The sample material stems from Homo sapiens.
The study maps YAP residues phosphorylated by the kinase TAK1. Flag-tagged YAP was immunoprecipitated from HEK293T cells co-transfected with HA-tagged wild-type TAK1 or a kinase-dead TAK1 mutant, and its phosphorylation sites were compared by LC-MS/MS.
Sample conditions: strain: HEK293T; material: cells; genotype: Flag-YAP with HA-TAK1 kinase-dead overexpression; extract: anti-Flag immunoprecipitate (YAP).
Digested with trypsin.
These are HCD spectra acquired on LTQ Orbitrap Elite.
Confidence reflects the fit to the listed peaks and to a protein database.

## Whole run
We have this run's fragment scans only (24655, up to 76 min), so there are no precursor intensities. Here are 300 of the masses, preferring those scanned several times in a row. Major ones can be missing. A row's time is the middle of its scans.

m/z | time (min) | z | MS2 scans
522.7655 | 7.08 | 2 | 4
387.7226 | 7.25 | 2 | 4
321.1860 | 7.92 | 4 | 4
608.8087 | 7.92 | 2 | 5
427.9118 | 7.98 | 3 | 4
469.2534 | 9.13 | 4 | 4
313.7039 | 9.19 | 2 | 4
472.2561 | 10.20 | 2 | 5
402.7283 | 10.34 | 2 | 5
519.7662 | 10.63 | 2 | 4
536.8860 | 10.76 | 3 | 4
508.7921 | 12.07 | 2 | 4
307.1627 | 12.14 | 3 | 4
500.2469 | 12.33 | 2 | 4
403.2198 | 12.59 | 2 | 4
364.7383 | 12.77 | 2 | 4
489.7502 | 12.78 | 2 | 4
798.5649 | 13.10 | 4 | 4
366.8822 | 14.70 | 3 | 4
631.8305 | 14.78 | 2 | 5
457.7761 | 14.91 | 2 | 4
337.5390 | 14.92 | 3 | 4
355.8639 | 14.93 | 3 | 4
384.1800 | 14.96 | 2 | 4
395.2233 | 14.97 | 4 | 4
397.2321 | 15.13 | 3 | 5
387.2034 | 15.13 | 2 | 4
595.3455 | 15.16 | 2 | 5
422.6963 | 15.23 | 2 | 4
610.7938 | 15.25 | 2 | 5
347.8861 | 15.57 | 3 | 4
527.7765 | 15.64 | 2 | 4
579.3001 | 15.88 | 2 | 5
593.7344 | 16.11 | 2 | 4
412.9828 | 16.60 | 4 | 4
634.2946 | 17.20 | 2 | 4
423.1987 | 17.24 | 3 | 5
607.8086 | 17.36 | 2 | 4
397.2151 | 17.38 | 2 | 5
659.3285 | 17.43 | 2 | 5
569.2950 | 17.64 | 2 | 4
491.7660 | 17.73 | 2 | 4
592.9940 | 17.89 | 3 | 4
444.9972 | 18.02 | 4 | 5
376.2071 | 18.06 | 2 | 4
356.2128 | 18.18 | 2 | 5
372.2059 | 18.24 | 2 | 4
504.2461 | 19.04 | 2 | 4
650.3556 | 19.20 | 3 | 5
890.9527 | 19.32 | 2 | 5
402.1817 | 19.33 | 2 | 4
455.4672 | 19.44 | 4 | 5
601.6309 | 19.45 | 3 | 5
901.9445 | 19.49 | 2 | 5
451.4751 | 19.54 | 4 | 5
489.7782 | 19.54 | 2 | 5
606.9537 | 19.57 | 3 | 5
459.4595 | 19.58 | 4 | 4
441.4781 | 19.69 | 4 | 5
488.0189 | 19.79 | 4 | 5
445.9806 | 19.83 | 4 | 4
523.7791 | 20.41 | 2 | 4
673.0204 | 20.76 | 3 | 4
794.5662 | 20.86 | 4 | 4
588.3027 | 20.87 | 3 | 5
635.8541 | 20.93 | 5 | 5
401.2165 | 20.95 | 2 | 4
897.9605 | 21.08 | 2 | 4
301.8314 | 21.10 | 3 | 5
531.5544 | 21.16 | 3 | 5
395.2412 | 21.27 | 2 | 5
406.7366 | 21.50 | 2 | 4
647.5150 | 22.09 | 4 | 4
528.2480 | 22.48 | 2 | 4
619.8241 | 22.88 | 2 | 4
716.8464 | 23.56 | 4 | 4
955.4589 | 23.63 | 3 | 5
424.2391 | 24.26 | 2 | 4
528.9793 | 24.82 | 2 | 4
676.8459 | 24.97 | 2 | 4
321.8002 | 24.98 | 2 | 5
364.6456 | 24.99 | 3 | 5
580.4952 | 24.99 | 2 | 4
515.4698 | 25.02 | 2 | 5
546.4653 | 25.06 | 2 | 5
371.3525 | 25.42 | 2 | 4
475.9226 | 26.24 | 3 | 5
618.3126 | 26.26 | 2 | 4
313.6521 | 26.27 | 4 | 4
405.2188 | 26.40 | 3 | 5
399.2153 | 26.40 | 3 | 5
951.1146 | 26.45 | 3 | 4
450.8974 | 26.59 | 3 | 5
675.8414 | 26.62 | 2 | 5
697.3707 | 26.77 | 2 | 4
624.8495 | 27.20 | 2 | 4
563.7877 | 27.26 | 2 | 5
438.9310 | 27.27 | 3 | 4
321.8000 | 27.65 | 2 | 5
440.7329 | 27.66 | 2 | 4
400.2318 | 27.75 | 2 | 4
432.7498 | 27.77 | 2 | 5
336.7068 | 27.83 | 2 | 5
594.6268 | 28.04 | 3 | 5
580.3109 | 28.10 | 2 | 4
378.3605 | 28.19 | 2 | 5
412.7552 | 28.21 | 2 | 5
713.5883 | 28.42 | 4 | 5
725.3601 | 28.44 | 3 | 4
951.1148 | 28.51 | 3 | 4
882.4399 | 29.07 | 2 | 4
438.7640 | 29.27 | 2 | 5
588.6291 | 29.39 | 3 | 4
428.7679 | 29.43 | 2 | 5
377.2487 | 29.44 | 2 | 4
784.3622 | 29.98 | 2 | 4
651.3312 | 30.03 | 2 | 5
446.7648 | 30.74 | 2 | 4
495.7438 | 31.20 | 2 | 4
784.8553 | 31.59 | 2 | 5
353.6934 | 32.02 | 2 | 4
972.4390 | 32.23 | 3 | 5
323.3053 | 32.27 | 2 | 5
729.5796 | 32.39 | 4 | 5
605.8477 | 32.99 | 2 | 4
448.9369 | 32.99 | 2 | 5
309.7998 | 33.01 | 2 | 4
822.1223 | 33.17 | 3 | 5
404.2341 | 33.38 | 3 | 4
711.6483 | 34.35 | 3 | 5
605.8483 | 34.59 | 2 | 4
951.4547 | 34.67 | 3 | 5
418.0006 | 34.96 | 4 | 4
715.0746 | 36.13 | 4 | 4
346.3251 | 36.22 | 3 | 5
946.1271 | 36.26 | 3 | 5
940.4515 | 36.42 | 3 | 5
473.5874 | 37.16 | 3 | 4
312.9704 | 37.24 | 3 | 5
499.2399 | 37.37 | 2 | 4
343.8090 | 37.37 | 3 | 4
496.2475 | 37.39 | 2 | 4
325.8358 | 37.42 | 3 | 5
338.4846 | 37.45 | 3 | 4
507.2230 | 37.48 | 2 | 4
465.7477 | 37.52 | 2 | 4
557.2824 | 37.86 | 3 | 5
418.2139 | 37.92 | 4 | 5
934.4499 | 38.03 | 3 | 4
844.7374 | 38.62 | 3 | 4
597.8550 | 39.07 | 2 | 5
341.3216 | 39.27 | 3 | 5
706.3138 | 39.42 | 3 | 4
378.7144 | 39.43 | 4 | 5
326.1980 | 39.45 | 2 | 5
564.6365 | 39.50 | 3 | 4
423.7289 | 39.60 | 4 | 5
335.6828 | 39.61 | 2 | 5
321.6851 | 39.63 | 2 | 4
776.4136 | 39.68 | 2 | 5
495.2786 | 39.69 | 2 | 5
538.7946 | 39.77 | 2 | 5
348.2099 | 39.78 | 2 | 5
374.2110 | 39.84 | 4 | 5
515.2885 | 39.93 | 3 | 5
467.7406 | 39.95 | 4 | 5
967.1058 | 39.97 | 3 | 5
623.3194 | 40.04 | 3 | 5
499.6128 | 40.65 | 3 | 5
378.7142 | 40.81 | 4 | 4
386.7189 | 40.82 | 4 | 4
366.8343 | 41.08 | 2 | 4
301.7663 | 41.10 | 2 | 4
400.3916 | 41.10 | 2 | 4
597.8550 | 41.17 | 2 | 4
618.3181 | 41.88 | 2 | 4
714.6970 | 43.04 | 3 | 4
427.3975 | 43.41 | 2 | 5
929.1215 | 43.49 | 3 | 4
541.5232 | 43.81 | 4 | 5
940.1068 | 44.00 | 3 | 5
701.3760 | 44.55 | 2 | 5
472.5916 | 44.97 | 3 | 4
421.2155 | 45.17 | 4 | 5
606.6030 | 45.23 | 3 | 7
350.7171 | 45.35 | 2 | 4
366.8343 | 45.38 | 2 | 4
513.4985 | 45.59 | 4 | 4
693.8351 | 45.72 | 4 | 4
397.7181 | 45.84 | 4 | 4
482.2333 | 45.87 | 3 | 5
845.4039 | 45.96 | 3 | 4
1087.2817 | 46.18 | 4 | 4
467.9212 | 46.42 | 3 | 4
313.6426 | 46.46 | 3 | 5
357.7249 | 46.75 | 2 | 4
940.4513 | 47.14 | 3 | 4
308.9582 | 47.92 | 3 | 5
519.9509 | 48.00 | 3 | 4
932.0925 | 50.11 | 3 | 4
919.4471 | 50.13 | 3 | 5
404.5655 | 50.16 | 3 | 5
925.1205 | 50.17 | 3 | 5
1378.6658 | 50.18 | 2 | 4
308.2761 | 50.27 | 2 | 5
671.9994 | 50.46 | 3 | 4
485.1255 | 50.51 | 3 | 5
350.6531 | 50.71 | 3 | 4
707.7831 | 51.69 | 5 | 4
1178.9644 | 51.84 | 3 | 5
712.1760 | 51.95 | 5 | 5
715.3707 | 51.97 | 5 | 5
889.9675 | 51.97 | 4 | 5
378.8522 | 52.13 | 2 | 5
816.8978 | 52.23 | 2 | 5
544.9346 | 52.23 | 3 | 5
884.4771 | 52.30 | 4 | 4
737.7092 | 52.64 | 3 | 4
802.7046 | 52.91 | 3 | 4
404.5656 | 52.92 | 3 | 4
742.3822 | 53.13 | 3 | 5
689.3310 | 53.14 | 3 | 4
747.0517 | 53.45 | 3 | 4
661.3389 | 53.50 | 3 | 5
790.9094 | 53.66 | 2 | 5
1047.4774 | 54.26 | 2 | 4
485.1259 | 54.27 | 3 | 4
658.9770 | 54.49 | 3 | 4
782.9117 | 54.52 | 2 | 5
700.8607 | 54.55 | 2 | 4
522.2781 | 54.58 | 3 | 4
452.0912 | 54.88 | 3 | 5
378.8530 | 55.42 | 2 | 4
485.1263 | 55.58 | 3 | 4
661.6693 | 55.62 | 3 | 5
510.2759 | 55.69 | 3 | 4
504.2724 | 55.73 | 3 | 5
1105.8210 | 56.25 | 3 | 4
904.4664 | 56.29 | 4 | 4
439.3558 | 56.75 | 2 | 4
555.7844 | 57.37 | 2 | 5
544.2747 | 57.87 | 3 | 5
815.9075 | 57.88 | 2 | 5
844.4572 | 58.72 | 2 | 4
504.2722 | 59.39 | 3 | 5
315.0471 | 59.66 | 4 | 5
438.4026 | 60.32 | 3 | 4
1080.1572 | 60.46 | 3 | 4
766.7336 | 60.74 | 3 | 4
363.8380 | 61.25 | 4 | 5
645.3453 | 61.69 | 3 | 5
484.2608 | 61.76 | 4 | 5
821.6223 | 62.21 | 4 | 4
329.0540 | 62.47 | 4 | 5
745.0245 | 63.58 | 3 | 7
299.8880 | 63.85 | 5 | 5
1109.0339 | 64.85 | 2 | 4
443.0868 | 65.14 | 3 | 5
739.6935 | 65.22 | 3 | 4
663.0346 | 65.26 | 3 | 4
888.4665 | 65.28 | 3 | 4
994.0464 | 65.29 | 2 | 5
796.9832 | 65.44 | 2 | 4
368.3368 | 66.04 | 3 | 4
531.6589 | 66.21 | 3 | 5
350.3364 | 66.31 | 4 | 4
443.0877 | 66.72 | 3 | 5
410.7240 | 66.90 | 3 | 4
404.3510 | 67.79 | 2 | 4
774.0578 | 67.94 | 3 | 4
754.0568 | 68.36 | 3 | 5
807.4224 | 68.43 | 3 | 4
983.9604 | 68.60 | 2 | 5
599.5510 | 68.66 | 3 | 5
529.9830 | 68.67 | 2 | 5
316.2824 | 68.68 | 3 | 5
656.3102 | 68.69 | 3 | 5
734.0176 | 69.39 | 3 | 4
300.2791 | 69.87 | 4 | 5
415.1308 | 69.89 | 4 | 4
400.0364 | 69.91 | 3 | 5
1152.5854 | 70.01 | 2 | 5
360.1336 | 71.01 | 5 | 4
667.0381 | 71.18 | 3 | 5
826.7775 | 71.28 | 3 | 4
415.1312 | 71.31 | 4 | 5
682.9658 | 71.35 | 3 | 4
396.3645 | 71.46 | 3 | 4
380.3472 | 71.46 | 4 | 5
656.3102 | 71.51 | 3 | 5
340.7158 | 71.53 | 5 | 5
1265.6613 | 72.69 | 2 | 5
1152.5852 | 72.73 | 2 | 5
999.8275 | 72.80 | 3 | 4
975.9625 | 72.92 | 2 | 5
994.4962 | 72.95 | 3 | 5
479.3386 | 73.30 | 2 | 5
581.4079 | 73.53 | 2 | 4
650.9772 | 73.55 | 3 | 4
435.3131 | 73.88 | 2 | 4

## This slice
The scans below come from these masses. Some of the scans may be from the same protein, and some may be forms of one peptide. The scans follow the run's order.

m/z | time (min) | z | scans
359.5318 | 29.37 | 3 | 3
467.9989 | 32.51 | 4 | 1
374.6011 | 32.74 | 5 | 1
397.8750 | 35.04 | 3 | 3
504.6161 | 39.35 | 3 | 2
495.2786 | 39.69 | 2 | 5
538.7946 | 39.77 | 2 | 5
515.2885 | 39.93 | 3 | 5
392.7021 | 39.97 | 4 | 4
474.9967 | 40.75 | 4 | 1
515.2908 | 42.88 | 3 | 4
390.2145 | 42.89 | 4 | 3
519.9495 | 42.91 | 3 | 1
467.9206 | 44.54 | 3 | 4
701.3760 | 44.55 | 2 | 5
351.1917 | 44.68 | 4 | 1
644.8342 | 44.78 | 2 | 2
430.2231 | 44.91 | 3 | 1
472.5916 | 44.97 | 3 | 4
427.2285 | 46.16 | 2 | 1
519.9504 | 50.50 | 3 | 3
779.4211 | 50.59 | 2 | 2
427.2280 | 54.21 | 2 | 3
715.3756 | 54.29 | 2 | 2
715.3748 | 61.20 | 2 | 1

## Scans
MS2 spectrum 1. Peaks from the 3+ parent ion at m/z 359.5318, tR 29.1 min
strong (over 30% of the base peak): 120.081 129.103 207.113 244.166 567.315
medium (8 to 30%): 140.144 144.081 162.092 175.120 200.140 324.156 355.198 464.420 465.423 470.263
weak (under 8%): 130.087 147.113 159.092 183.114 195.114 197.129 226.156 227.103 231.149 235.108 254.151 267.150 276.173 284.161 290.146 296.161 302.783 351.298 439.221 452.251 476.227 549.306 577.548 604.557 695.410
Call: SFFKPPEPK
Reliability: 99%
Marked peaks:
- y1, 147.113
- y2, 244.166
- y4, 470.263
- y5, 567.315
- y5++, 284.161
- y6, 695.410
- b2, 235.108
- y1-H2O, 129.103
- y1-NH3, 130.087
- y2-H2O, 226.156
- y3-H2O, 355.198
- y4-H2O, 452.251
- y5-H2O, 549.306
- a2, 207.113
- int(PP), 195.114
- int(PE), 227.103
- int(FK), 276.173
- int(PPE), 324.156
- imm. F, 120.081

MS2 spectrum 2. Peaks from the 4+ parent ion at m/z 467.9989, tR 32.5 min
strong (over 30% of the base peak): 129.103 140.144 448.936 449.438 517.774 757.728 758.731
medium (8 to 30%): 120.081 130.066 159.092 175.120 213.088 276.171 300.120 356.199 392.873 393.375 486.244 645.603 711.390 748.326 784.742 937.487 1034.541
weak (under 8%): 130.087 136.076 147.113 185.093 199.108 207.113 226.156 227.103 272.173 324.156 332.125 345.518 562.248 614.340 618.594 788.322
Call: LPDSFFKPPEPKSHSR
Reliability: 90%
Marked peaks:
- y1, 175.120
- y4, 486.244
- y5, 614.340
- y6, 711.390
- y6++, 356.199
- y8, 937.487
- y9, 1034.541
- y9++, 517.774
- y9+++, 345.518
- int(PDS), 300.120
- int(PPE), 324.156
- imm. F, 120.081

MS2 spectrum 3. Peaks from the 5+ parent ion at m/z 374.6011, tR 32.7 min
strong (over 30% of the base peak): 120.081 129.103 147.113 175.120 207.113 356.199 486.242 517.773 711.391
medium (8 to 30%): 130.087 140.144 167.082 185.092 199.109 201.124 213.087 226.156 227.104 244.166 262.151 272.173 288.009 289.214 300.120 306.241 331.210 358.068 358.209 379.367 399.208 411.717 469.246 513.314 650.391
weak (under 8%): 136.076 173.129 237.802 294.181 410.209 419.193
The same neutral mass as scan 2, in a different charge state and at about the same time. Recurring here: scan 2's y1, y4, y6, y6++ and y9++.
Call: LPDSFFKPPEPKSHSR
Reliability: 90%
Marked peaks:
- y1, 175.120
- y2, 262.151
- y3, 399.208
- y4, 486.242
- y6, 711.391
- y6++, 356.199
- y6+++, 237.802
- y8++, 469.246
- y9++, 517.773
- y7-H2O++, 411.717
- int(PD-CO), 185.092
- int(PE-CO), 199.109
- int(PD), 213.087
- int(KP), 226.156
- int(PE), 227.104
- int(PDS), 300.120
- imm. F, 120.081

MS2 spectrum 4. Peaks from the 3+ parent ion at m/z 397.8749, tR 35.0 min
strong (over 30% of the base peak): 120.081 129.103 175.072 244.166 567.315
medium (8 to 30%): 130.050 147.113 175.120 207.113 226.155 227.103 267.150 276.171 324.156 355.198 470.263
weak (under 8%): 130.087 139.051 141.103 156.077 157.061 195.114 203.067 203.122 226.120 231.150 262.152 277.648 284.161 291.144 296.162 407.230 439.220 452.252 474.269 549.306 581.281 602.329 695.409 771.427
Relative to scan 1, this peptide measures about 115.03 Da heavier. The peaks in common include scan 1's y1, y2, y4, y5, y5++ and y6.
Call: DSFFKPPEPK
Reliability: 99%
Marked peaks:
- y1, 147.113
- y2, 244.166
- y4, 470.263
- y5, 567.315
- y5++, 284.161
- y6, 695.409
- b2, 203.067
- y1-H2O, 129.103
- y1-NH3, 130.087
- y2-H2O, 226.155
- y3-H2O, 355.198
- y4-H2O, 452.252
- y5-H2O, 549.306
- a2, 175.072
- int(PP), 195.114
- int(PE), 227.103
- int(FK), 276.171
- int(PPE), 324.156
- imm. F, 120.081

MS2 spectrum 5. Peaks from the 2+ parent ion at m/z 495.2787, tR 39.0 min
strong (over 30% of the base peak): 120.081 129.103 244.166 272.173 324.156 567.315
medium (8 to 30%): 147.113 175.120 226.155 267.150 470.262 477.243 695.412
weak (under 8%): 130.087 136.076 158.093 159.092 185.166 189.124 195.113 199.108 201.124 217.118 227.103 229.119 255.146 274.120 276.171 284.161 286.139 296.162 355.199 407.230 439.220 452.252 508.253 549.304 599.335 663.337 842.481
Compared with scan 1, the neutral mass is about 87.03 Da lighter. Recurring here: that scan's y1, y2, y4, y5, y5++ and y6.
Call: FFKPPEPK
Reliability: 99%
Marked peaks:
- y1, 147.113
- y2, 244.166
- y4, 470.262
- y5, 567.315
- y5++, 284.161
- y6, 695.412
- y7, 842.481
- y1-H2O, 129.103
- y1-NH3, 130.087
- y2-H2O, 226.155
- y3-H2O, 355.199
- y4-H2O, 452.252
- y5-H2O, 549.304
- b5-H2O, 599.335
- a2, 267.150
- int(PP), 195.113
- int(PE-CO), 199.108
- int(PE), 227.103
- int(FK), 276.171
- int(PPE), 324.156
- imm. F, 120.081

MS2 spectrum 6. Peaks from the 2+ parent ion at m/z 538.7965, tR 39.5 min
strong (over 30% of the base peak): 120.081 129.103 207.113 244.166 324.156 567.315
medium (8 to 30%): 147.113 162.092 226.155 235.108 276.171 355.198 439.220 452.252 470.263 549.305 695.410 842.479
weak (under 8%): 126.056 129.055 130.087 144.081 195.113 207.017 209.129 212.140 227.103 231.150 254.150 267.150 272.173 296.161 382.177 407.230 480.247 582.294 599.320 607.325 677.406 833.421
Same neutral mass as scan 1, at another charge, but 10 min later. Recurring here: that scan's b2, y1, y2, y4, y5 and y6.
Call: SFFKPPEPK
Reliability: 99%
Marked peaks:
- y1, 147.113
- y2, 244.166
- y4, 470.263
- y5, 567.315
- y6, 695.410
- y7, 842.479
- b2, 235.108
- b3, 382.177
- b5, 607.325
- b7, 833.421
- y1-H2O, 129.103
- y1-NH3, 130.087
- y2-H2O, 226.155
- y3-H2O, 355.198
- y4-H2O, 452.252
- y5-H2O, 549.305
- a2, 207.113
- int(PP), 195.113
- int(PE), 227.103
- int(FK), 276.171
- int(PPE), 324.156
- imm. F, 120.081

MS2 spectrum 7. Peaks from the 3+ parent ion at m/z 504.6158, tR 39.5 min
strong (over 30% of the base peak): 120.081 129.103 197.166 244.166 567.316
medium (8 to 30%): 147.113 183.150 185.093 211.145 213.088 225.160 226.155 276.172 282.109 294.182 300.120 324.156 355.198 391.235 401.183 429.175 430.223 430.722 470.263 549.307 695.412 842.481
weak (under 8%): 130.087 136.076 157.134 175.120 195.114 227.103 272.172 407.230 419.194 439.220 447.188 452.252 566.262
Call: KLPD(-18.01)SFFKPPEPK
Reliability: 50%
Also possible: KLPDS(-18.01)FFKPPEPK (35%)
Marked peaks, taking the likeliest candidate:
- y1, 147.113
- y2, 244.166
- y4, 470.263
- y5, 567.316
- y6, 695.412
- y7, 842.481
- y1-H2O, 129.103
- y1-NH3, 130.087
- y2-H2O, 226.155
- y3-H2O, 355.198
- y4-H2O, 452.252
- y5-H2O, 549.307
- b2-NH3, 225.160
- int(PD(-18.01)S), 282.109
- int(PPE), 324.156
- int(PD(-18.01)SF), 429.175
- imm. F, 120.081

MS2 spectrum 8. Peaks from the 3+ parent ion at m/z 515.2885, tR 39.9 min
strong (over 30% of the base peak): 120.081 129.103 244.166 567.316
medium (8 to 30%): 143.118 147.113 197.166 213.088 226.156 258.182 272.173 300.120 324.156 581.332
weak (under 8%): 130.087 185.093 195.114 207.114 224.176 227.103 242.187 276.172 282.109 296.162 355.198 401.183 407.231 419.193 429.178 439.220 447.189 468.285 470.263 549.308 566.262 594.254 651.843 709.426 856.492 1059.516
Call: none found

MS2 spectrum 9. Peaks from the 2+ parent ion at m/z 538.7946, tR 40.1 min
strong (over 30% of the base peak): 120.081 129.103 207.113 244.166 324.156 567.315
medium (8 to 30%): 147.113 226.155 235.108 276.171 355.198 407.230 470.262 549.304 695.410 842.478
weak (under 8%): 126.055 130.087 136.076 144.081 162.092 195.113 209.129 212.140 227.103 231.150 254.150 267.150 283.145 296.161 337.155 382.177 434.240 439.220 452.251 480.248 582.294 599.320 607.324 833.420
Same neutral mass as scan 1, in a different charge state, but 11 min later. Shared peaks include scan 1's b2, y1, y2, y4, y5 and y6.
Call: SFFKPPEPK
Reliability: 99%
Marked peaks:
- y1, 147.113
- y2, 244.166
- y4, 470.262
- y5, 567.315
- y6, 695.410
- y7, 842.478
- b2, 235.108
- b3, 382.177
- b5, 607.324
- b7, 833.420
- y1-H2O, 129.103
- y1-NH3, 130.087
- y2-H2O, 226.155
- y3-H2O, 355.198
- y4-H2O, 452.251
- y5-H2O, 549.304
- a2, 207.113
- int(PP), 195.113
- int(PE), 227.103
- int(FK), 276.171
- int(PPE), 324.156
- imm. F, 120.081

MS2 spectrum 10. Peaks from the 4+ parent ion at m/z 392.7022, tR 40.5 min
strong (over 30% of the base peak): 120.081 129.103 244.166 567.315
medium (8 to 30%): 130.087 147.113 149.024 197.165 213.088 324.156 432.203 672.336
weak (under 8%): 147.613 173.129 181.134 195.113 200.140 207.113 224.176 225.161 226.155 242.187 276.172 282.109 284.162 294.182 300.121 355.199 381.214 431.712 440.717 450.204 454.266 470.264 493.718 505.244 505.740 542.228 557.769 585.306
Call: no peptide assigned

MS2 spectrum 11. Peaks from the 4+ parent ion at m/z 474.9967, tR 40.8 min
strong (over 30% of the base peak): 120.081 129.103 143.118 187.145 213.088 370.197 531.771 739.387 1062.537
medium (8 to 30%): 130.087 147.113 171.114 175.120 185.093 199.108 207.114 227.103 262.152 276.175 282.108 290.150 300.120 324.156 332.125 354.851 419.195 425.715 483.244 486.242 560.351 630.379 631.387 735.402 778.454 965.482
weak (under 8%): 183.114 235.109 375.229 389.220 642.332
Compared with scan 3, the neutral mass is about 27.99 Da heavier. Recurring here: scan 3's y1, y2 and y4. Moved by the same mass, divided by the ion's charge: scan 3's y6 to 739.387, y6++ to 370.197, y8++ to 483.244, y9++ to 531.771.
Call: LPDSFFKPPEPK(+27.99)SHSR
Reliability: 90%
Marked peaks:
- y1, 175.120
- y2, 262.152
- y4, 486.242
- y5, 642.332
- y6, 739.387
- y6++, 370.197
- y7+++, 290.150
- y8, 965.482
- y8++, 483.244
- y9, 1062.537
- y9++, 531.771
- y9+++, 354.851
- y7-H2O++, 425.715
- int(PD-CO), 185.093
- int(PE-CO), 199.108
- int(SF-CO), 207.114
- int(PD), 213.088
- int(PE), 227.103
- int(SF), 235.109
- int(PDS-H2O), 282.108
- int(PDS), 300.120
- int(PPE), 324.156
- imm. F, 120.081

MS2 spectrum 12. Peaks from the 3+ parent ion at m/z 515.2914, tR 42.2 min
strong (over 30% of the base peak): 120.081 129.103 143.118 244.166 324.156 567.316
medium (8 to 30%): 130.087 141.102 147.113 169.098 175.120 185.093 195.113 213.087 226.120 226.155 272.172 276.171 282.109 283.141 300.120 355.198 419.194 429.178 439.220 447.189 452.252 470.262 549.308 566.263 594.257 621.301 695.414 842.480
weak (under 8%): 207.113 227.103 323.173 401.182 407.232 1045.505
Compared with scan 4, this peptide measures about 352.25 Da heavier. Shared peaks include that scan's y1, y2, y4, y5 and y6.
Call: K(+14.02)LPDSFFKPPEPK
Reliability: 85%
Also possible: KLPD(+14.02)SFFKPPEPK (5%)
Marked peaks, taking the likeliest candidate:
- y1, 147.113
- y2, 244.166
- y4, 470.262
- y5, 567.316
- y6, 695.414
- y7, 842.480
- y1-H2O, 129.103
- y1-NH3, 130.087
- y2-H2O, 226.155
- y3-H2O, 355.198
- y4-H2O, 452.252
- y5-H2O, 549.308
- int(PDS-H2O), 282.109
- int(PDS), 300.120
- int(PPE), 324.156
- int(PDSF), 447.189
- int(PDSFF), 594.257
- imm. F, 120.081

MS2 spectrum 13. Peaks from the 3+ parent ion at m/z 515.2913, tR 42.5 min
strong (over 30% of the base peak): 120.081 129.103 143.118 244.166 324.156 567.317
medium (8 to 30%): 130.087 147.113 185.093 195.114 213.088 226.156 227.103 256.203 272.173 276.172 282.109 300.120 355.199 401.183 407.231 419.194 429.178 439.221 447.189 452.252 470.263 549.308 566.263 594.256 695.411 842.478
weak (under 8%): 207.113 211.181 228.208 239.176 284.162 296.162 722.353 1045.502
Same precursor as scan 12 and at about the same time. Shared peaks include scan 12's y1, y2, y4, y5, y6 and y7.
Call: K(+14.02)LPDSFFKPPEPK
Reliability: 90%
Marked peaks:
- y1, 147.113
- y2, 244.166
- y4, 470.263
- y5, 567.317
- y5++, 284.162
- y6, 695.411
- y7, 842.478
- b2, 256.203
- y1-H2O, 129.103
- y1-NH3, 130.087
- y2-H2O, 226.156
- y3-H2O, 355.199
- y4-H2O, 452.252
- y5-H2O, 549.308
- b2-NH3, 239.176
- a2, 228.208
- int(PD-CO), 185.093
- int(PP), 195.114
- int(PD), 213.088
- int(PE), 227.103
- int(FK), 276.172
- int(PDS-H2O), 282.109
- int(PDS), 300.120
- int(PPE), 324.156
- int(PDSF), 447.189
- int(PDSFF), 594.256
- int(PDSFFK), 722.353
- imm. F, 120.081

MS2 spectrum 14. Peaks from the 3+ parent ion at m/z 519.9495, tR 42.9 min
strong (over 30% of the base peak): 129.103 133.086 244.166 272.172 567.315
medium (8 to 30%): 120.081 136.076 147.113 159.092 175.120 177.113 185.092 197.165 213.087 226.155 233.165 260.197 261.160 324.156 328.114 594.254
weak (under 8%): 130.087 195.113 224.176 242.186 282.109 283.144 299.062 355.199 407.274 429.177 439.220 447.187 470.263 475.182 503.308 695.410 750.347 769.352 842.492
Against scan 12, the neutral mass is about 13.97 Da heavier. Shared peaks include that scan's y1, y2, y4, y5 and y6.
Call: KLPDS(+27.99)FFKPPEPK
Reliability: 55%
Also possible: K(+27.99)LPDSFFKPPEPK (20%); KLPDSFFK(+27.99)PPEPK (10%)
Marked peaks, taking the likeliest candidate:
- y1, 147.113
- y2, 244.166
- y4, 470.263
- y5, 567.315
- y6, 695.410
- b2, 242.186
- y1-H2O, 129.103
- y1-NH3, 130.087
- y2-H2O, 226.155
- y3-H2O, 355.199
- b2-H2O, 224.176
- int(PPE), 324.156
- int(PDS(+27.99)), 328.114
- int(PDS(+27.99)F), 475.182
- int(PDS(+27.99)FFK), 750.347
- imm. F, 120.081

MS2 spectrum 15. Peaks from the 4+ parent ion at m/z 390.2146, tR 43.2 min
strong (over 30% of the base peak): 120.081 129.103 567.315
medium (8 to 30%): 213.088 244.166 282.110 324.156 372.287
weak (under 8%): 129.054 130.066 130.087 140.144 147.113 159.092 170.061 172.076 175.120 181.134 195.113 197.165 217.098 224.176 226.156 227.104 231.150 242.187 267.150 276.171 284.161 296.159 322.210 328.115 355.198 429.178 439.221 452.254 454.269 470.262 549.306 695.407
Compared with scan 12, the neutral mass is about 13.98 Da heavier. The peaks in common include scan 12's y1, y2, y4, y5 and y6.
Call: KLPDS(+27.99)FFKPPEPK
Reliability: 60%
Also possible: KLPDSFFK(+27.99)PPEPK (25%)
Marked peaks, taking the likeliest candidate:
- y1, 147.113
- y2, 244.166
- y4, 470.262
- y5, 567.315
- y5++, 284.161
- y6, 695.407
- b2, 242.187
- b4, 454.269
- y1-H2O, 129.103
- y1-NH3, 130.087
- y2-H2O, 226.156
- y3-H2O, 355.198
- y4-H2O, 452.254
- y5-H2O, 549.306
- b2-H2O, 224.176
- b3-NH3, 322.210
- int(PP), 195.113
- int(PD), 213.088
- int(PE), 227.104
- int(FK), 276.171
- int(PPE), 324.156
- int(PDS(+27.99)), 328.115
- imm. F, 120.081

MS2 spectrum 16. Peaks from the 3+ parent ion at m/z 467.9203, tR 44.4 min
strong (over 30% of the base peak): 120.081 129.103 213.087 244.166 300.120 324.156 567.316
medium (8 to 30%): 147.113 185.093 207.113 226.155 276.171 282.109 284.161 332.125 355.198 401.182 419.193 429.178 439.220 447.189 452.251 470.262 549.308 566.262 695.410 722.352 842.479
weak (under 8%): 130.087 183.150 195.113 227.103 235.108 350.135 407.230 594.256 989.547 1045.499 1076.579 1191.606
Relative to scan 4, this peptide measures about 210.14 Da heavier. Recurring here: scan 4's y1, y2, y4, y5, y5++ and y6.
Call: LPDSFFKPPEPK
Reliability: 99%
Marked peaks:
- y1, 147.113
- y2, 244.166
- y4, 470.262
- y5, 567.316
- y5++, 284.161
- y6, 695.410
- y7, 842.479
- y8, 989.547
- y9, 1076.579
- y10, 1191.606
- y1-H2O, 129.103
- y1-NH3, 130.087
- y2-H2O, 226.155
- y3-H2O, 355.198
- y4-H2O, 452.251
- y5-H2O, 549.308
- a2, 183.150
- int(PD-CO), 185.093
- int(PP), 195.113
- int(SF-CO), 207.113
- int(PD), 213.087
- int(PE), 227.103
- int(SF), 235.108
- int(FK), 276.171
- int(PDS-H2O), 282.109
- int(PDS), 300.120
- int(PPE), 324.156
- int(DSF-H2O), 332.125
- int(DSF), 350.135
- int(PDSF), 447.189
- int(PDSFF), 594.256
- int(PDSFFK), 722.352
- imm. F, 120.081

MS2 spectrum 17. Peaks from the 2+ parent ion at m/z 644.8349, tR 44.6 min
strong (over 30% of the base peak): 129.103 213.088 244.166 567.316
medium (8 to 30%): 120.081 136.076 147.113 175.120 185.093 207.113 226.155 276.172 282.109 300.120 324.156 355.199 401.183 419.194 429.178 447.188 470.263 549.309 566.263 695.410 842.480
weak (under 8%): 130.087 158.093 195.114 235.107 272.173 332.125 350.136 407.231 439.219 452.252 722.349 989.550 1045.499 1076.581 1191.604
Relative to scan 4, the neutral mass is about 97.05 Da heavier. Shared peaks include that scan's y1, y2, y4, y5 and y6. Shifted by that mass: scan 4's b2 to 300.120 (b3 here).
Call: PDSFFKPPEPK
Reliability: 99%
Marked peaks:
- y1, 147.113
- y2, 244.166
- y4, 470.263
- y5, 567.316
- y6, 695.410
- y7, 842.480
- y8, 989.550
- y9, 1076.581
- y10, 1191.604
- b2, 213.088
- b3, 300.120
- b4, 447.188
- b6, 722.349
- b9, 1045.499
- y1-H2O, 129.103
- y1-NH3, 130.087
- y2-H2O, 226.155
- y3-H2O, 355.199
- y4-H2O, 452.252
- y5-H2O, 549.309
- b3-H2O, 282.109
- b4-H2O, 429.178
- a2, 185.093
- a4, 419.194
- int(PP), 195.114
- int(SF-CO), 207.113
- int(SF), 235.107
- int(FK), 276.172
- int(PPE), 324.156
- int(DSF-H2O), 332.125
- int(DSF), 350.136
- imm. F, 120.081

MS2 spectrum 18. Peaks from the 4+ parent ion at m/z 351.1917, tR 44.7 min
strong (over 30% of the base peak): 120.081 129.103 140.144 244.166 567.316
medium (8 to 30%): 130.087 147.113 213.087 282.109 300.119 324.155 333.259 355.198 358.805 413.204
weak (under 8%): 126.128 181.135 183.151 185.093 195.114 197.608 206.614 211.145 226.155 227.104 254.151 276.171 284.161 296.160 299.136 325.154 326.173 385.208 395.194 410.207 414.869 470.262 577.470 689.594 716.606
The same neutral mass as scan 16, at another charge and at about the same time. Shared peaks include that scan's y1, y2, y4, y5 and y5++.
Call: LPDSFFKPPEPK
Reliability: 99%
Marked peaks:
- y1, 147.113
- y2, 244.166
- y4, 470.262
- y5, 567.316
- y5++, 284.161
- b2, 211.145
- b3, 326.173
- b4, 413.204
- y1-H2O, 129.103
- y1-NH3, 130.087
- y2-H2O, 226.155
- y3-H2O, 355.198
- b4-H2O, 395.194
- a2, 183.151
- a4, 385.208
- int(PD-CO), 185.093
- int(PP), 195.114
- int(PD), 213.087
- int(PE), 227.104
- int(FK), 276.171
- int(PDS-H2O), 282.109
- int(PDS), 300.119
- int(PPE), 324.155
- imm. F, 120.081

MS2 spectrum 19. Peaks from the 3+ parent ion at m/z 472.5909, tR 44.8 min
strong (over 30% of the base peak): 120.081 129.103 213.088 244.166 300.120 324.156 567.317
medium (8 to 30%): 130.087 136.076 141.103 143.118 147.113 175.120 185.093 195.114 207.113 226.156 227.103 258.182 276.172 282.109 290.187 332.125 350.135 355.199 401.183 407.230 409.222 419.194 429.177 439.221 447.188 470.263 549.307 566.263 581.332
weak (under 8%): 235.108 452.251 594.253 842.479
Call: LPD(+14.02)SFFKPPEPK
Reliability: 35%
Marked peaks:
- y1, 147.113
- y2, 244.166
- y4, 470.263
- y5, 567.317
- y7, 842.479
- y1-H2O, 129.103
- y1-NH3, 130.087
- y2-H2O, 226.156
- y3-H2O, 355.199
- y4-H2O, 452.251
- y5-H2O, 549.307
- int(PPE), 324.156
- imm. F, 120.081

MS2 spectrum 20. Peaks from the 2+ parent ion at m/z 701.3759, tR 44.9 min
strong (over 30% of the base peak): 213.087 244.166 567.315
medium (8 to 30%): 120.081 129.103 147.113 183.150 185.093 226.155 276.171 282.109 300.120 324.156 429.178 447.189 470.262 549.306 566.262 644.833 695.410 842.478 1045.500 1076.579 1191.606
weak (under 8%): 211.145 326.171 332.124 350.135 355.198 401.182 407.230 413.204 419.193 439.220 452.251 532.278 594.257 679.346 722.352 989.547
The same neutral mass as scan 18, at another charge and at about the same time. The peaks in common include that scan's b2, b3, b4, y1, y2, y4 and y5.
Call: LPDSFFKPPEPK
Reliability: 99%
Marked peaks:
- y1, 147.113
- y2, 244.166
- y4, 470.262
- y5, 567.315
- y6, 695.410
- y7, 842.478
- y8, 989.547
- y9, 1076.579
- y10, 1191.606
- y11++, 644.833
- b2, 211.145
- b3, 326.171
- b4, 413.204
- y1-H2O, 129.103
- y2-H2O, 226.155
- y3-H2O, 355.198
- y4-H2O, 452.251
- y5-H2O, 549.306
- a2, 183.150
- int(PD-CO), 185.093
- int(PD), 213.087
- int(FK), 276.171
- int(PDS-H2O), 282.109
- int(PDS), 300.120
- int(PPE), 324.156
- int(DSF-H2O), 332.124
- int(DSF), 350.135
- int(PDSF), 447.189
- int(PDSFF), 594.257
- int(PDSFFK), 722.352
- imm. F, 120.081

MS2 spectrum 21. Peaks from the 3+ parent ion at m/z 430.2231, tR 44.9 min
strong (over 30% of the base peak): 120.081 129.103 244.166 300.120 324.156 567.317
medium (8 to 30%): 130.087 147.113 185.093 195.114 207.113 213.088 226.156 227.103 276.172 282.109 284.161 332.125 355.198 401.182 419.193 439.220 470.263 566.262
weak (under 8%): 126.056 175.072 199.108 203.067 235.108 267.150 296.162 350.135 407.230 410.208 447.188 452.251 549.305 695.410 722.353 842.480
The same neutral mass as scan 17, in a different charge state and at about the same time. The peaks in common include scan 17's b4, b6, y1, y2, y4, y5, y6 and y7.
Call: PDSFFKPPEPK
Reliability: 90%
Marked peaks:
- y1, 147.113
- y2, 244.166
- y4, 470.263
- y5, 567.317
- y5++, 284.161
- y6, 695.410
- y7, 842.480
- b2, 213.088
- b3, 300.120
- b4, 447.188
- b6, 722.353
- b7++, 410.208
- y1-H2O, 129.103
- y1-NH3, 130.087
- y2-H2O, 226.156
- y3-H2O, 355.198
- y4-H2O, 452.251
- y5-H2O, 549.305
- b3-H2O, 282.109
- a2, 185.093
- a4, 419.193
- int(DS-CO), 175.072
- int(PP), 195.114
- int(PE-CO), 199.108
- int(DS), 203.067
- int(SF-CO), 207.113
- int(PE), 227.103
- int(SF), 235.108
- int(FK), 276.172
- int(PPE), 324.156
- int(DSF-H2O), 332.125
- int(DSF), 350.135
- imm. F, 120.081

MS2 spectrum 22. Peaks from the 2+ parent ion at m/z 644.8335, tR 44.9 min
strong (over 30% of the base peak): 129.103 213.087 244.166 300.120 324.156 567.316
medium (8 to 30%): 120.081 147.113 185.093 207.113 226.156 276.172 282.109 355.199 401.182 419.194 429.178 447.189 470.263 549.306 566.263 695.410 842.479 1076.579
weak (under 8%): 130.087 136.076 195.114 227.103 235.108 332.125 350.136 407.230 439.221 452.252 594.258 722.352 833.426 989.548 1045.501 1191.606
Same precursor as scan 17 and at about the same time. Recurring here: scan 17's y2, y4, y5, y6, y7, y8, y9 and y10.
Call: PDSFFKPPEPK
Reliability: 99%
Marked peaks:
- y1, 147.113
- y2, 244.166
- y4, 470.263
- y5, 567.316
- y6, 695.410
- y7, 842.479
- y8, 989.548
- y9, 1076.579
- y10, 1191.606
- b2, 213.087
- b3, 300.120
- b4, 447.189
- b5, 594.258
- b6, 722.352
- b9, 1045.501
- y1-H2O, 129.103
- y1-NH3, 130.087
- y2-H2O, 226.156
- y3-H2O, 355.199
- y4-H2O, 452.252
- y5-H2O, 549.306
- b3-H2O, 282.109
- b4-H2O, 429.178
- a2, 185.093
- a4, 419.194
- a5, 566.263
- int(PP), 195.114
- int(SF-CO), 207.113
- int(PE), 227.103
- int(SF), 235.108
- int(FK), 276.172
- int(PPE), 324.156
- int(DSF-H2O), 332.125
- int(DSF), 350.136
- imm. F, 120.081

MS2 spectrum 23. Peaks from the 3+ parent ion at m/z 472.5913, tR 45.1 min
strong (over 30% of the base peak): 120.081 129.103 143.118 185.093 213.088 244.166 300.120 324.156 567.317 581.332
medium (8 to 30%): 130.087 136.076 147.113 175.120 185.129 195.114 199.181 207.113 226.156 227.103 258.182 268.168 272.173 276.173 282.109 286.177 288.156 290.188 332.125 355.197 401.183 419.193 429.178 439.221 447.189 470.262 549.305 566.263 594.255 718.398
Call: no reliable match

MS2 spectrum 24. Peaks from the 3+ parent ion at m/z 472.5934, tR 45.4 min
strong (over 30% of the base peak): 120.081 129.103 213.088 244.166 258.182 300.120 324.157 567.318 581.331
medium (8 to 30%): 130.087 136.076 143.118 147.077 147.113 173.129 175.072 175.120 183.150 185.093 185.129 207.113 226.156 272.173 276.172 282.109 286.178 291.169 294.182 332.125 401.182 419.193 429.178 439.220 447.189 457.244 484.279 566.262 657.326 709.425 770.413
Call: LPDSFFKPPE(+14.02)PK
Reliability: 40%
Marked peaks:
- y1, 147.113
- y2, 244.166
- y4, 484.279
- y5, 581.331
- y5++, 291.169
- y6, 709.425
- y1-H2O, 129.103
- y1-NH3, 130.087
- y2-H2O, 226.156
- a2, 183.150
- int(PDS-H2O), 282.109
- int(PDS), 300.120
- int(PDSF), 447.189
- imm. F, 120.081

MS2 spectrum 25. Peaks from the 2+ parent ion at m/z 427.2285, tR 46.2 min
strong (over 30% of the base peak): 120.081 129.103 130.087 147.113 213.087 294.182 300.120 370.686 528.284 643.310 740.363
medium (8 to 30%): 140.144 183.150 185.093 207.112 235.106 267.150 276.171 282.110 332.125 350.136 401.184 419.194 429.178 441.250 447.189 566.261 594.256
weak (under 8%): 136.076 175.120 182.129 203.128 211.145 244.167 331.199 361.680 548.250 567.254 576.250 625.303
Relative to scan 20, the neutral mass is about 548.29 Da lighter. Recurring here: that scan's b2 and y1. Moved by the same mass, divided by the ion's charge: scan 20's y7 to 294.182 (y2 here), y8 to 441.250 (y3 here), y9 to 528.284 (y4 here), y10 to 643.310 (y5 here), y11++ to 370.686 (y6++ here).
Call: LPDSFFK
Reliability: 99%
Marked peaks:
- y1, 147.113
- y2, 294.182
- y3, 441.250
- y4, 528.284
- y5, 643.310
- y6, 740.363
- y6++, 370.686
- b2, 211.145
- y1-H2O, 129.103
- y1-NH3, 130.087
- y2-H2O, 276.171
- y5-H2O, 625.303
- y6-H2O++, 361.680
- a2, 183.150
- int(PD-CO), 185.093
- int(SF-CO), 207.112
- int(PD), 213.087
- int(SF), 235.106
- int(PDS-H2O), 282.110
- int(PDS), 300.120
- int(DSF-H2O), 332.125
- int(DSF), 350.136
- int(PDSF), 447.189
- int(PDSFF), 594.256
- imm. F, 120.081

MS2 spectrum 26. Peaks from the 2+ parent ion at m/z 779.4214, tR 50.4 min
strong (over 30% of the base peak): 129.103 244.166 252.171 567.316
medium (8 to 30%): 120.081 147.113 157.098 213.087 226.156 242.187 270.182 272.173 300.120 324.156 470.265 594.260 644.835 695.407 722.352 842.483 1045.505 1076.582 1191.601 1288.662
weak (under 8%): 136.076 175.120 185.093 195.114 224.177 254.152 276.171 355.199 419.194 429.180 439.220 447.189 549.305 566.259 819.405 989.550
Compared with scan 12, this peptide measures about 13.98 Da heavier. The peaks in common include that scan's y1, y2, y4, y5, y6 and y7.
Call: K(+27.99)LPDSFFKPPEPK
Reliability: 55%
Also possible: (+27.99)-KLPDSFFKPPEPK (35%)
Marked peaks, taking the likeliest candidate:
- y1, 147.113
- y2, 244.166
- y4, 470.265
- y5, 567.316
- y6, 695.407
- y7, 842.483
- y8, 989.550
- y9, 1076.582
- y10, 1191.601
- y11, 1288.662
- y11++, 644.835
- b2, 270.182
- y2-H2O, 226.156
- y3-H2O, 355.199
- y5-H2O, 549.305
- b2-H2O, 252.171
- a1, 129.103
- a2, 242.187
- int(PD-CO), 185.093
- int(PP), 195.114
- int(PD), 213.087
- int(FK), 276.171
- int(PDS), 300.120
- int(PPE), 324.156
- int(PDSF), 447.189
- int(PDSFF), 594.260
- int(PDSFFK), 722.352
- imm. F, 120.081

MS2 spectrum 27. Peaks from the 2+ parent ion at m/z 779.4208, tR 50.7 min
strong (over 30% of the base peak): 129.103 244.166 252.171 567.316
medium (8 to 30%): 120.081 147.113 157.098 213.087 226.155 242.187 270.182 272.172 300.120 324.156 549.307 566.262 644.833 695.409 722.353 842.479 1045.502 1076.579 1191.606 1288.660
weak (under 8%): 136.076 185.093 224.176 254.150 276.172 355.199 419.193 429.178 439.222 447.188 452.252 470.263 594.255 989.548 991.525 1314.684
Compared with scan 12, the neutral mass is about 13.97 Da heavier. Recurring here: that scan's y1, y2, y4, y5, y6 and y7.
Call: (+27.99)-KLPDSFFKPPEPK
Reliability: 50%
Also possible: K(+27.99)LPDSFFKPPEPK (35%)
Marked peaks, taking the likeliest candidate:
- y1, 147.113
- y2, 244.166
- y4, 470.263
- y5, 567.316
- y6, 695.409
- y7, 842.479
- y8, 989.548
- y9, 1076.579
- y10, 1191.606
- y11, 1288.660
- y11++, 644.833
- b1, 157.098
- b2, 270.182
- b8, 991.525
- b11, 1314.684
- y2-H2O, 226.155
- y3-H2O, 355.199
- y4-H2O, 452.252
- y5-H2O, 549.307
- b2-H2O, 252.171
- a1, 129.103
- a2, 242.187
- int(PD-CO), 185.093
- int(PD), 213.087
- int(FK), 276.172
- int(PDS), 300.120
- int(PPE), 324.156
- int(PDSF), 447.188
- int(PDSFF), 594.255
- int(PDSFFK), 722.353
- imm. F, 120.081

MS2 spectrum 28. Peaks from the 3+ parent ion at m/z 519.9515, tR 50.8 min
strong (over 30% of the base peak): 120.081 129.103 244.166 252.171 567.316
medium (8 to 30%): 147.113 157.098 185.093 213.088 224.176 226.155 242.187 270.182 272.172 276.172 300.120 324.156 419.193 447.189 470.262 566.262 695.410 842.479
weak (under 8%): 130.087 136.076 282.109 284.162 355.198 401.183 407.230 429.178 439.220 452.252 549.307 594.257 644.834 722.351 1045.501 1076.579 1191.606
Compared with scan 12, the neutral mass is about 13.98 Da heavier. Shared peaks include that scan's y1, y2, y4, y5, y6 and y7.
Call: (+27.99)-KLPDSFFKPPEPK
Reliability: 60%
Also possible: K(+27.99)LPDSFFKPPEPK (30%)
Marked peaks, taking the likeliest candidate:
- y1, 147.113
- y2, 244.166
- y4, 470.262
- y5, 567.316
- y5++, 284.162
- y6, 695.410
- y7, 842.479
- y9, 1076.579
- y10, 1191.606
- y11++, 644.834
- b1, 157.098
- b2, 270.182
- y1-NH3, 130.087
- y2-H2O, 226.155
- y3-H2O, 355.198
- y4-H2O, 452.252
- y5-H2O, 549.307
- b2-H2O, 252.171
- a1, 129.103
- a2, 242.187
- int(PD-CO), 185.093
- int(PD), 213.088
- int(FK), 276.172
- int(PDS-H2O), 282.109
- int(PDS), 300.120
- int(PPE), 324.156
- int(PDSF), 447.189
- int(PDSFF), 594.257
- int(PDSFFK), 722.351
- imm. F, 120.081

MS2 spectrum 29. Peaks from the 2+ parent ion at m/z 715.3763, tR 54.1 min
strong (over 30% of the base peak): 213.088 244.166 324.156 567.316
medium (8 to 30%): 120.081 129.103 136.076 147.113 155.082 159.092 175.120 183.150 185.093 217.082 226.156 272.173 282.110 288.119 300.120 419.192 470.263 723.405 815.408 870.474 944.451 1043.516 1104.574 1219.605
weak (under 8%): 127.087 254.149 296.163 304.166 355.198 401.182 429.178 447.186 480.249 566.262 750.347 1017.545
Compared with scan 16, this peptide measures about 28.00 Da heavier. Shared peaks include that scan's y1, y2, y4 and y5. Shifted by that mass: scan 16's y6 to 723.405, y7 to 870.474, y8 to 1017.545, y9 to 1104.574, y10 to 1219.605.
Call: LPDSFFK(+27.99)PPEPK
Reliability: 90%
Marked peaks:
- y1, 147.113
- y2, 244.166
- y4, 470.263
- y5, 567.316
- y6, 723.405
- y7, 870.474
- y8, 1017.545
- y9, 1104.574
- y10, 1219.605
- y1-H2O, 129.103
- y2-H2O, 226.156
- y3-H2O, 355.198
- a2, 183.150
- int(PD-CO), 185.093
- int(PD), 213.088
- int(K(+27.99)P), 254.149
- int(PDS-H2O), 282.110
- int(PDS), 300.120
- int(FK(+27.99)), 304.166
- int(PPE), 324.156
- int(PDSF), 447.186
- int(K(+27.99)PPE), 480.249
- int(PDSFFK(+27.99)), 750.347
- imm. F, 120.081

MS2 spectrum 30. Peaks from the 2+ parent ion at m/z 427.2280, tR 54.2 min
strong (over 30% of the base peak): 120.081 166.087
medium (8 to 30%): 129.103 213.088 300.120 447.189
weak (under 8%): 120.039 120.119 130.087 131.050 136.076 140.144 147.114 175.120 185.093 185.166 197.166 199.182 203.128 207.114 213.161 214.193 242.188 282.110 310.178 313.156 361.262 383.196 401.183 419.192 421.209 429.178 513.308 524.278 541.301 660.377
Call: KLPDSFF
Reliability: 75%
Marked peaks:
- y1, 166.087
- y2, 313.156
- b2, 242.188
- b5, 541.301
- b5-NH3, 524.278
- a2, 214.193
- int(PD-CO), 185.093
- int(PD), 213.088
- int(PDS-H2O), 282.110
- int(PDS), 300.120
- int(PDSF), 447.189
- imm. F, 120.081

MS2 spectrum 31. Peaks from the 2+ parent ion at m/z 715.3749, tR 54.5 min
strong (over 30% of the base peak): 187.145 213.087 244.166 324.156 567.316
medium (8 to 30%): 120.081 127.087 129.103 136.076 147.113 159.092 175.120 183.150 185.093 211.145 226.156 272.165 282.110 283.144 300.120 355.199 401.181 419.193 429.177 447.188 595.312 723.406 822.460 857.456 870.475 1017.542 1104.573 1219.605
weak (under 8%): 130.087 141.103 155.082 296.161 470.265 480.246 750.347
Same precursor as scan 29 and at about the same time. Recurring here: that scan's y2, y4, y5, y6, y7, y8, y9 and y10.
Call: LPDSFFK(+27.99)PPEPK
Reliability: 90%
Marked peaks:
- y1, 147.113
- y2, 244.166
- y4, 470.265
- y5, 567.316
- y6, 723.406
- y7, 870.475
- y8, 1017.542
- y9, 1104.573
- y10, 1219.605
- b2, 211.145
- y1-H2O, 129.103
- y1-NH3, 130.087
- y2-H2O, 226.156
- y3-H2O, 355.199
- a2, 183.150
- int(PD-CO), 185.093
- int(PD), 213.087
- int(PDS-H2O), 282.110
- int(PDS), 300.120
- int(PPE), 324.156
- int(PDSF), 447.188
- int(K(+27.99)PPE), 480.246
- int(PDSFFK(+27.99)), 750.347
- imm. F, 120.081

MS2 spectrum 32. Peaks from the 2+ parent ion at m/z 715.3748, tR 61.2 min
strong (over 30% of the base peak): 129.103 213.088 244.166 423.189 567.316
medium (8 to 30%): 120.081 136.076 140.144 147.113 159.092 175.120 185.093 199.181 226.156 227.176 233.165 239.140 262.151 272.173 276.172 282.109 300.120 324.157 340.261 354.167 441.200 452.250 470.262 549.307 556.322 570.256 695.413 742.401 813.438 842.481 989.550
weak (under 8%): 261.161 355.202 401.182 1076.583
Same precursor as scan 31, but 7 min later. A modification may sit on another residue here, which would move the fragments between the two sites. Shared peaks include that scan's y1, y2, y4 and y5.
Call: (+27.99)-LPDSFFKPPEPK
Reliability: 90%
Marked peaks:
- y1, 147.113
- y2, 244.166
- y4, 470.262
- y5, 567.316
- y6, 695.413
- y7, 842.481
- y8, 989.550
- y9, 1076.583
- b2, 239.140
- b3, 354.167
- b4, 441.200
- y1-H2O, 129.103
- y2-H2O, 226.156
- y3-H2O, 355.202
- y4-H2O, 452.250
- y5-H2O, 549.307
- b4-H2O, 423.189
- b5-H2O, 570.256
- int(PD-CO), 185.093
- int(PD), 213.088
- int(FK), 276.172
- int(PDS-H2O), 282.109
- int(PDS), 300.120
- int(PPE), 324.157
- imm. F, 120.081

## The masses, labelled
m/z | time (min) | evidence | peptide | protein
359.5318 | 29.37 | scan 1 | SFFKPPEPK | YAP1
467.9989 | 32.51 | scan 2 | LPDSFFKPPEPKSHSR | YAP1
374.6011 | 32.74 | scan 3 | LPDSFFKPPEPKSHSR | YAP1
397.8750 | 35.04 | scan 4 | DSFFKPPEPK | YAP1
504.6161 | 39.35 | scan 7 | KLPD(-18.01)SFFKPPEPK (site uncertain) | YAP1
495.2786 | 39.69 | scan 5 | FFKPPEPK | YAP1
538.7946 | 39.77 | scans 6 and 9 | SFFKPPEPK | YAP1
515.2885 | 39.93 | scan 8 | unknown | -
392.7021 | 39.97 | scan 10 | unknown | -
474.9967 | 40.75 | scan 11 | LPDSFFKPPEPK(+27.99)SHSR | YAP1
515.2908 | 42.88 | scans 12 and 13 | K(+14.02)LPDSFFKPPEPK | YAP1
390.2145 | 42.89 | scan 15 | KLPDS(+27.99)FFKPPEPK (site uncertain) | YAP1
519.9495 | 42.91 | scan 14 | KLPDS(+27.99)FFKPPEPK (site uncertain) | YAP1
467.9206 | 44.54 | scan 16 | LPDSFFKPPEPK | YAP1
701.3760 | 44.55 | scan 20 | LPDSFFKPPEPK | YAP1
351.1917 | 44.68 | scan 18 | LPDSFFKPPEPK | YAP1
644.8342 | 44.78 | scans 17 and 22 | PDSFFKPPEPK | YAP1
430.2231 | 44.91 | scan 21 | PDSFFKPPEPK | YAP1
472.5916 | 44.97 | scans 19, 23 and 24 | LPDSFFKPPE(+14.02)PK (only a guess) | YAP1, if the peptide is right
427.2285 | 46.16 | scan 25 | LPDSFFK | YAP1
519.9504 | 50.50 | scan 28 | (+27.99)-KLPDSFFKPPEPK (site uncertain) | YAP1
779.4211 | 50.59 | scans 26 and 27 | K(+27.99)LPDSFFKPPEPK (site uncertain) | YAP1
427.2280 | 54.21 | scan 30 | KLPDSFF (uncertain) | YAP1, if the peptide is right
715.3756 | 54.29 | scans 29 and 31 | LPDSFFK(+27.99)PPEPK | YAP1
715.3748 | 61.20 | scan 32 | (+27.99)-LPDSFFKPPEPK | YAP1

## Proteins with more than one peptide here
- Scans 1, 2, 3, 4, 5, 6, 7, 9, 11, 12, 13, 14, 15, 16, 17, 18, 20, 21, 22, 25, 26, 27, 28, 29, 31 and 32: 8 peptides of Transcriptional coactivator YAP1 (YAP1, P46937). These scans cover residues 90-106 of its 504 residues. Scans 19, 24 and 30 may belong here too.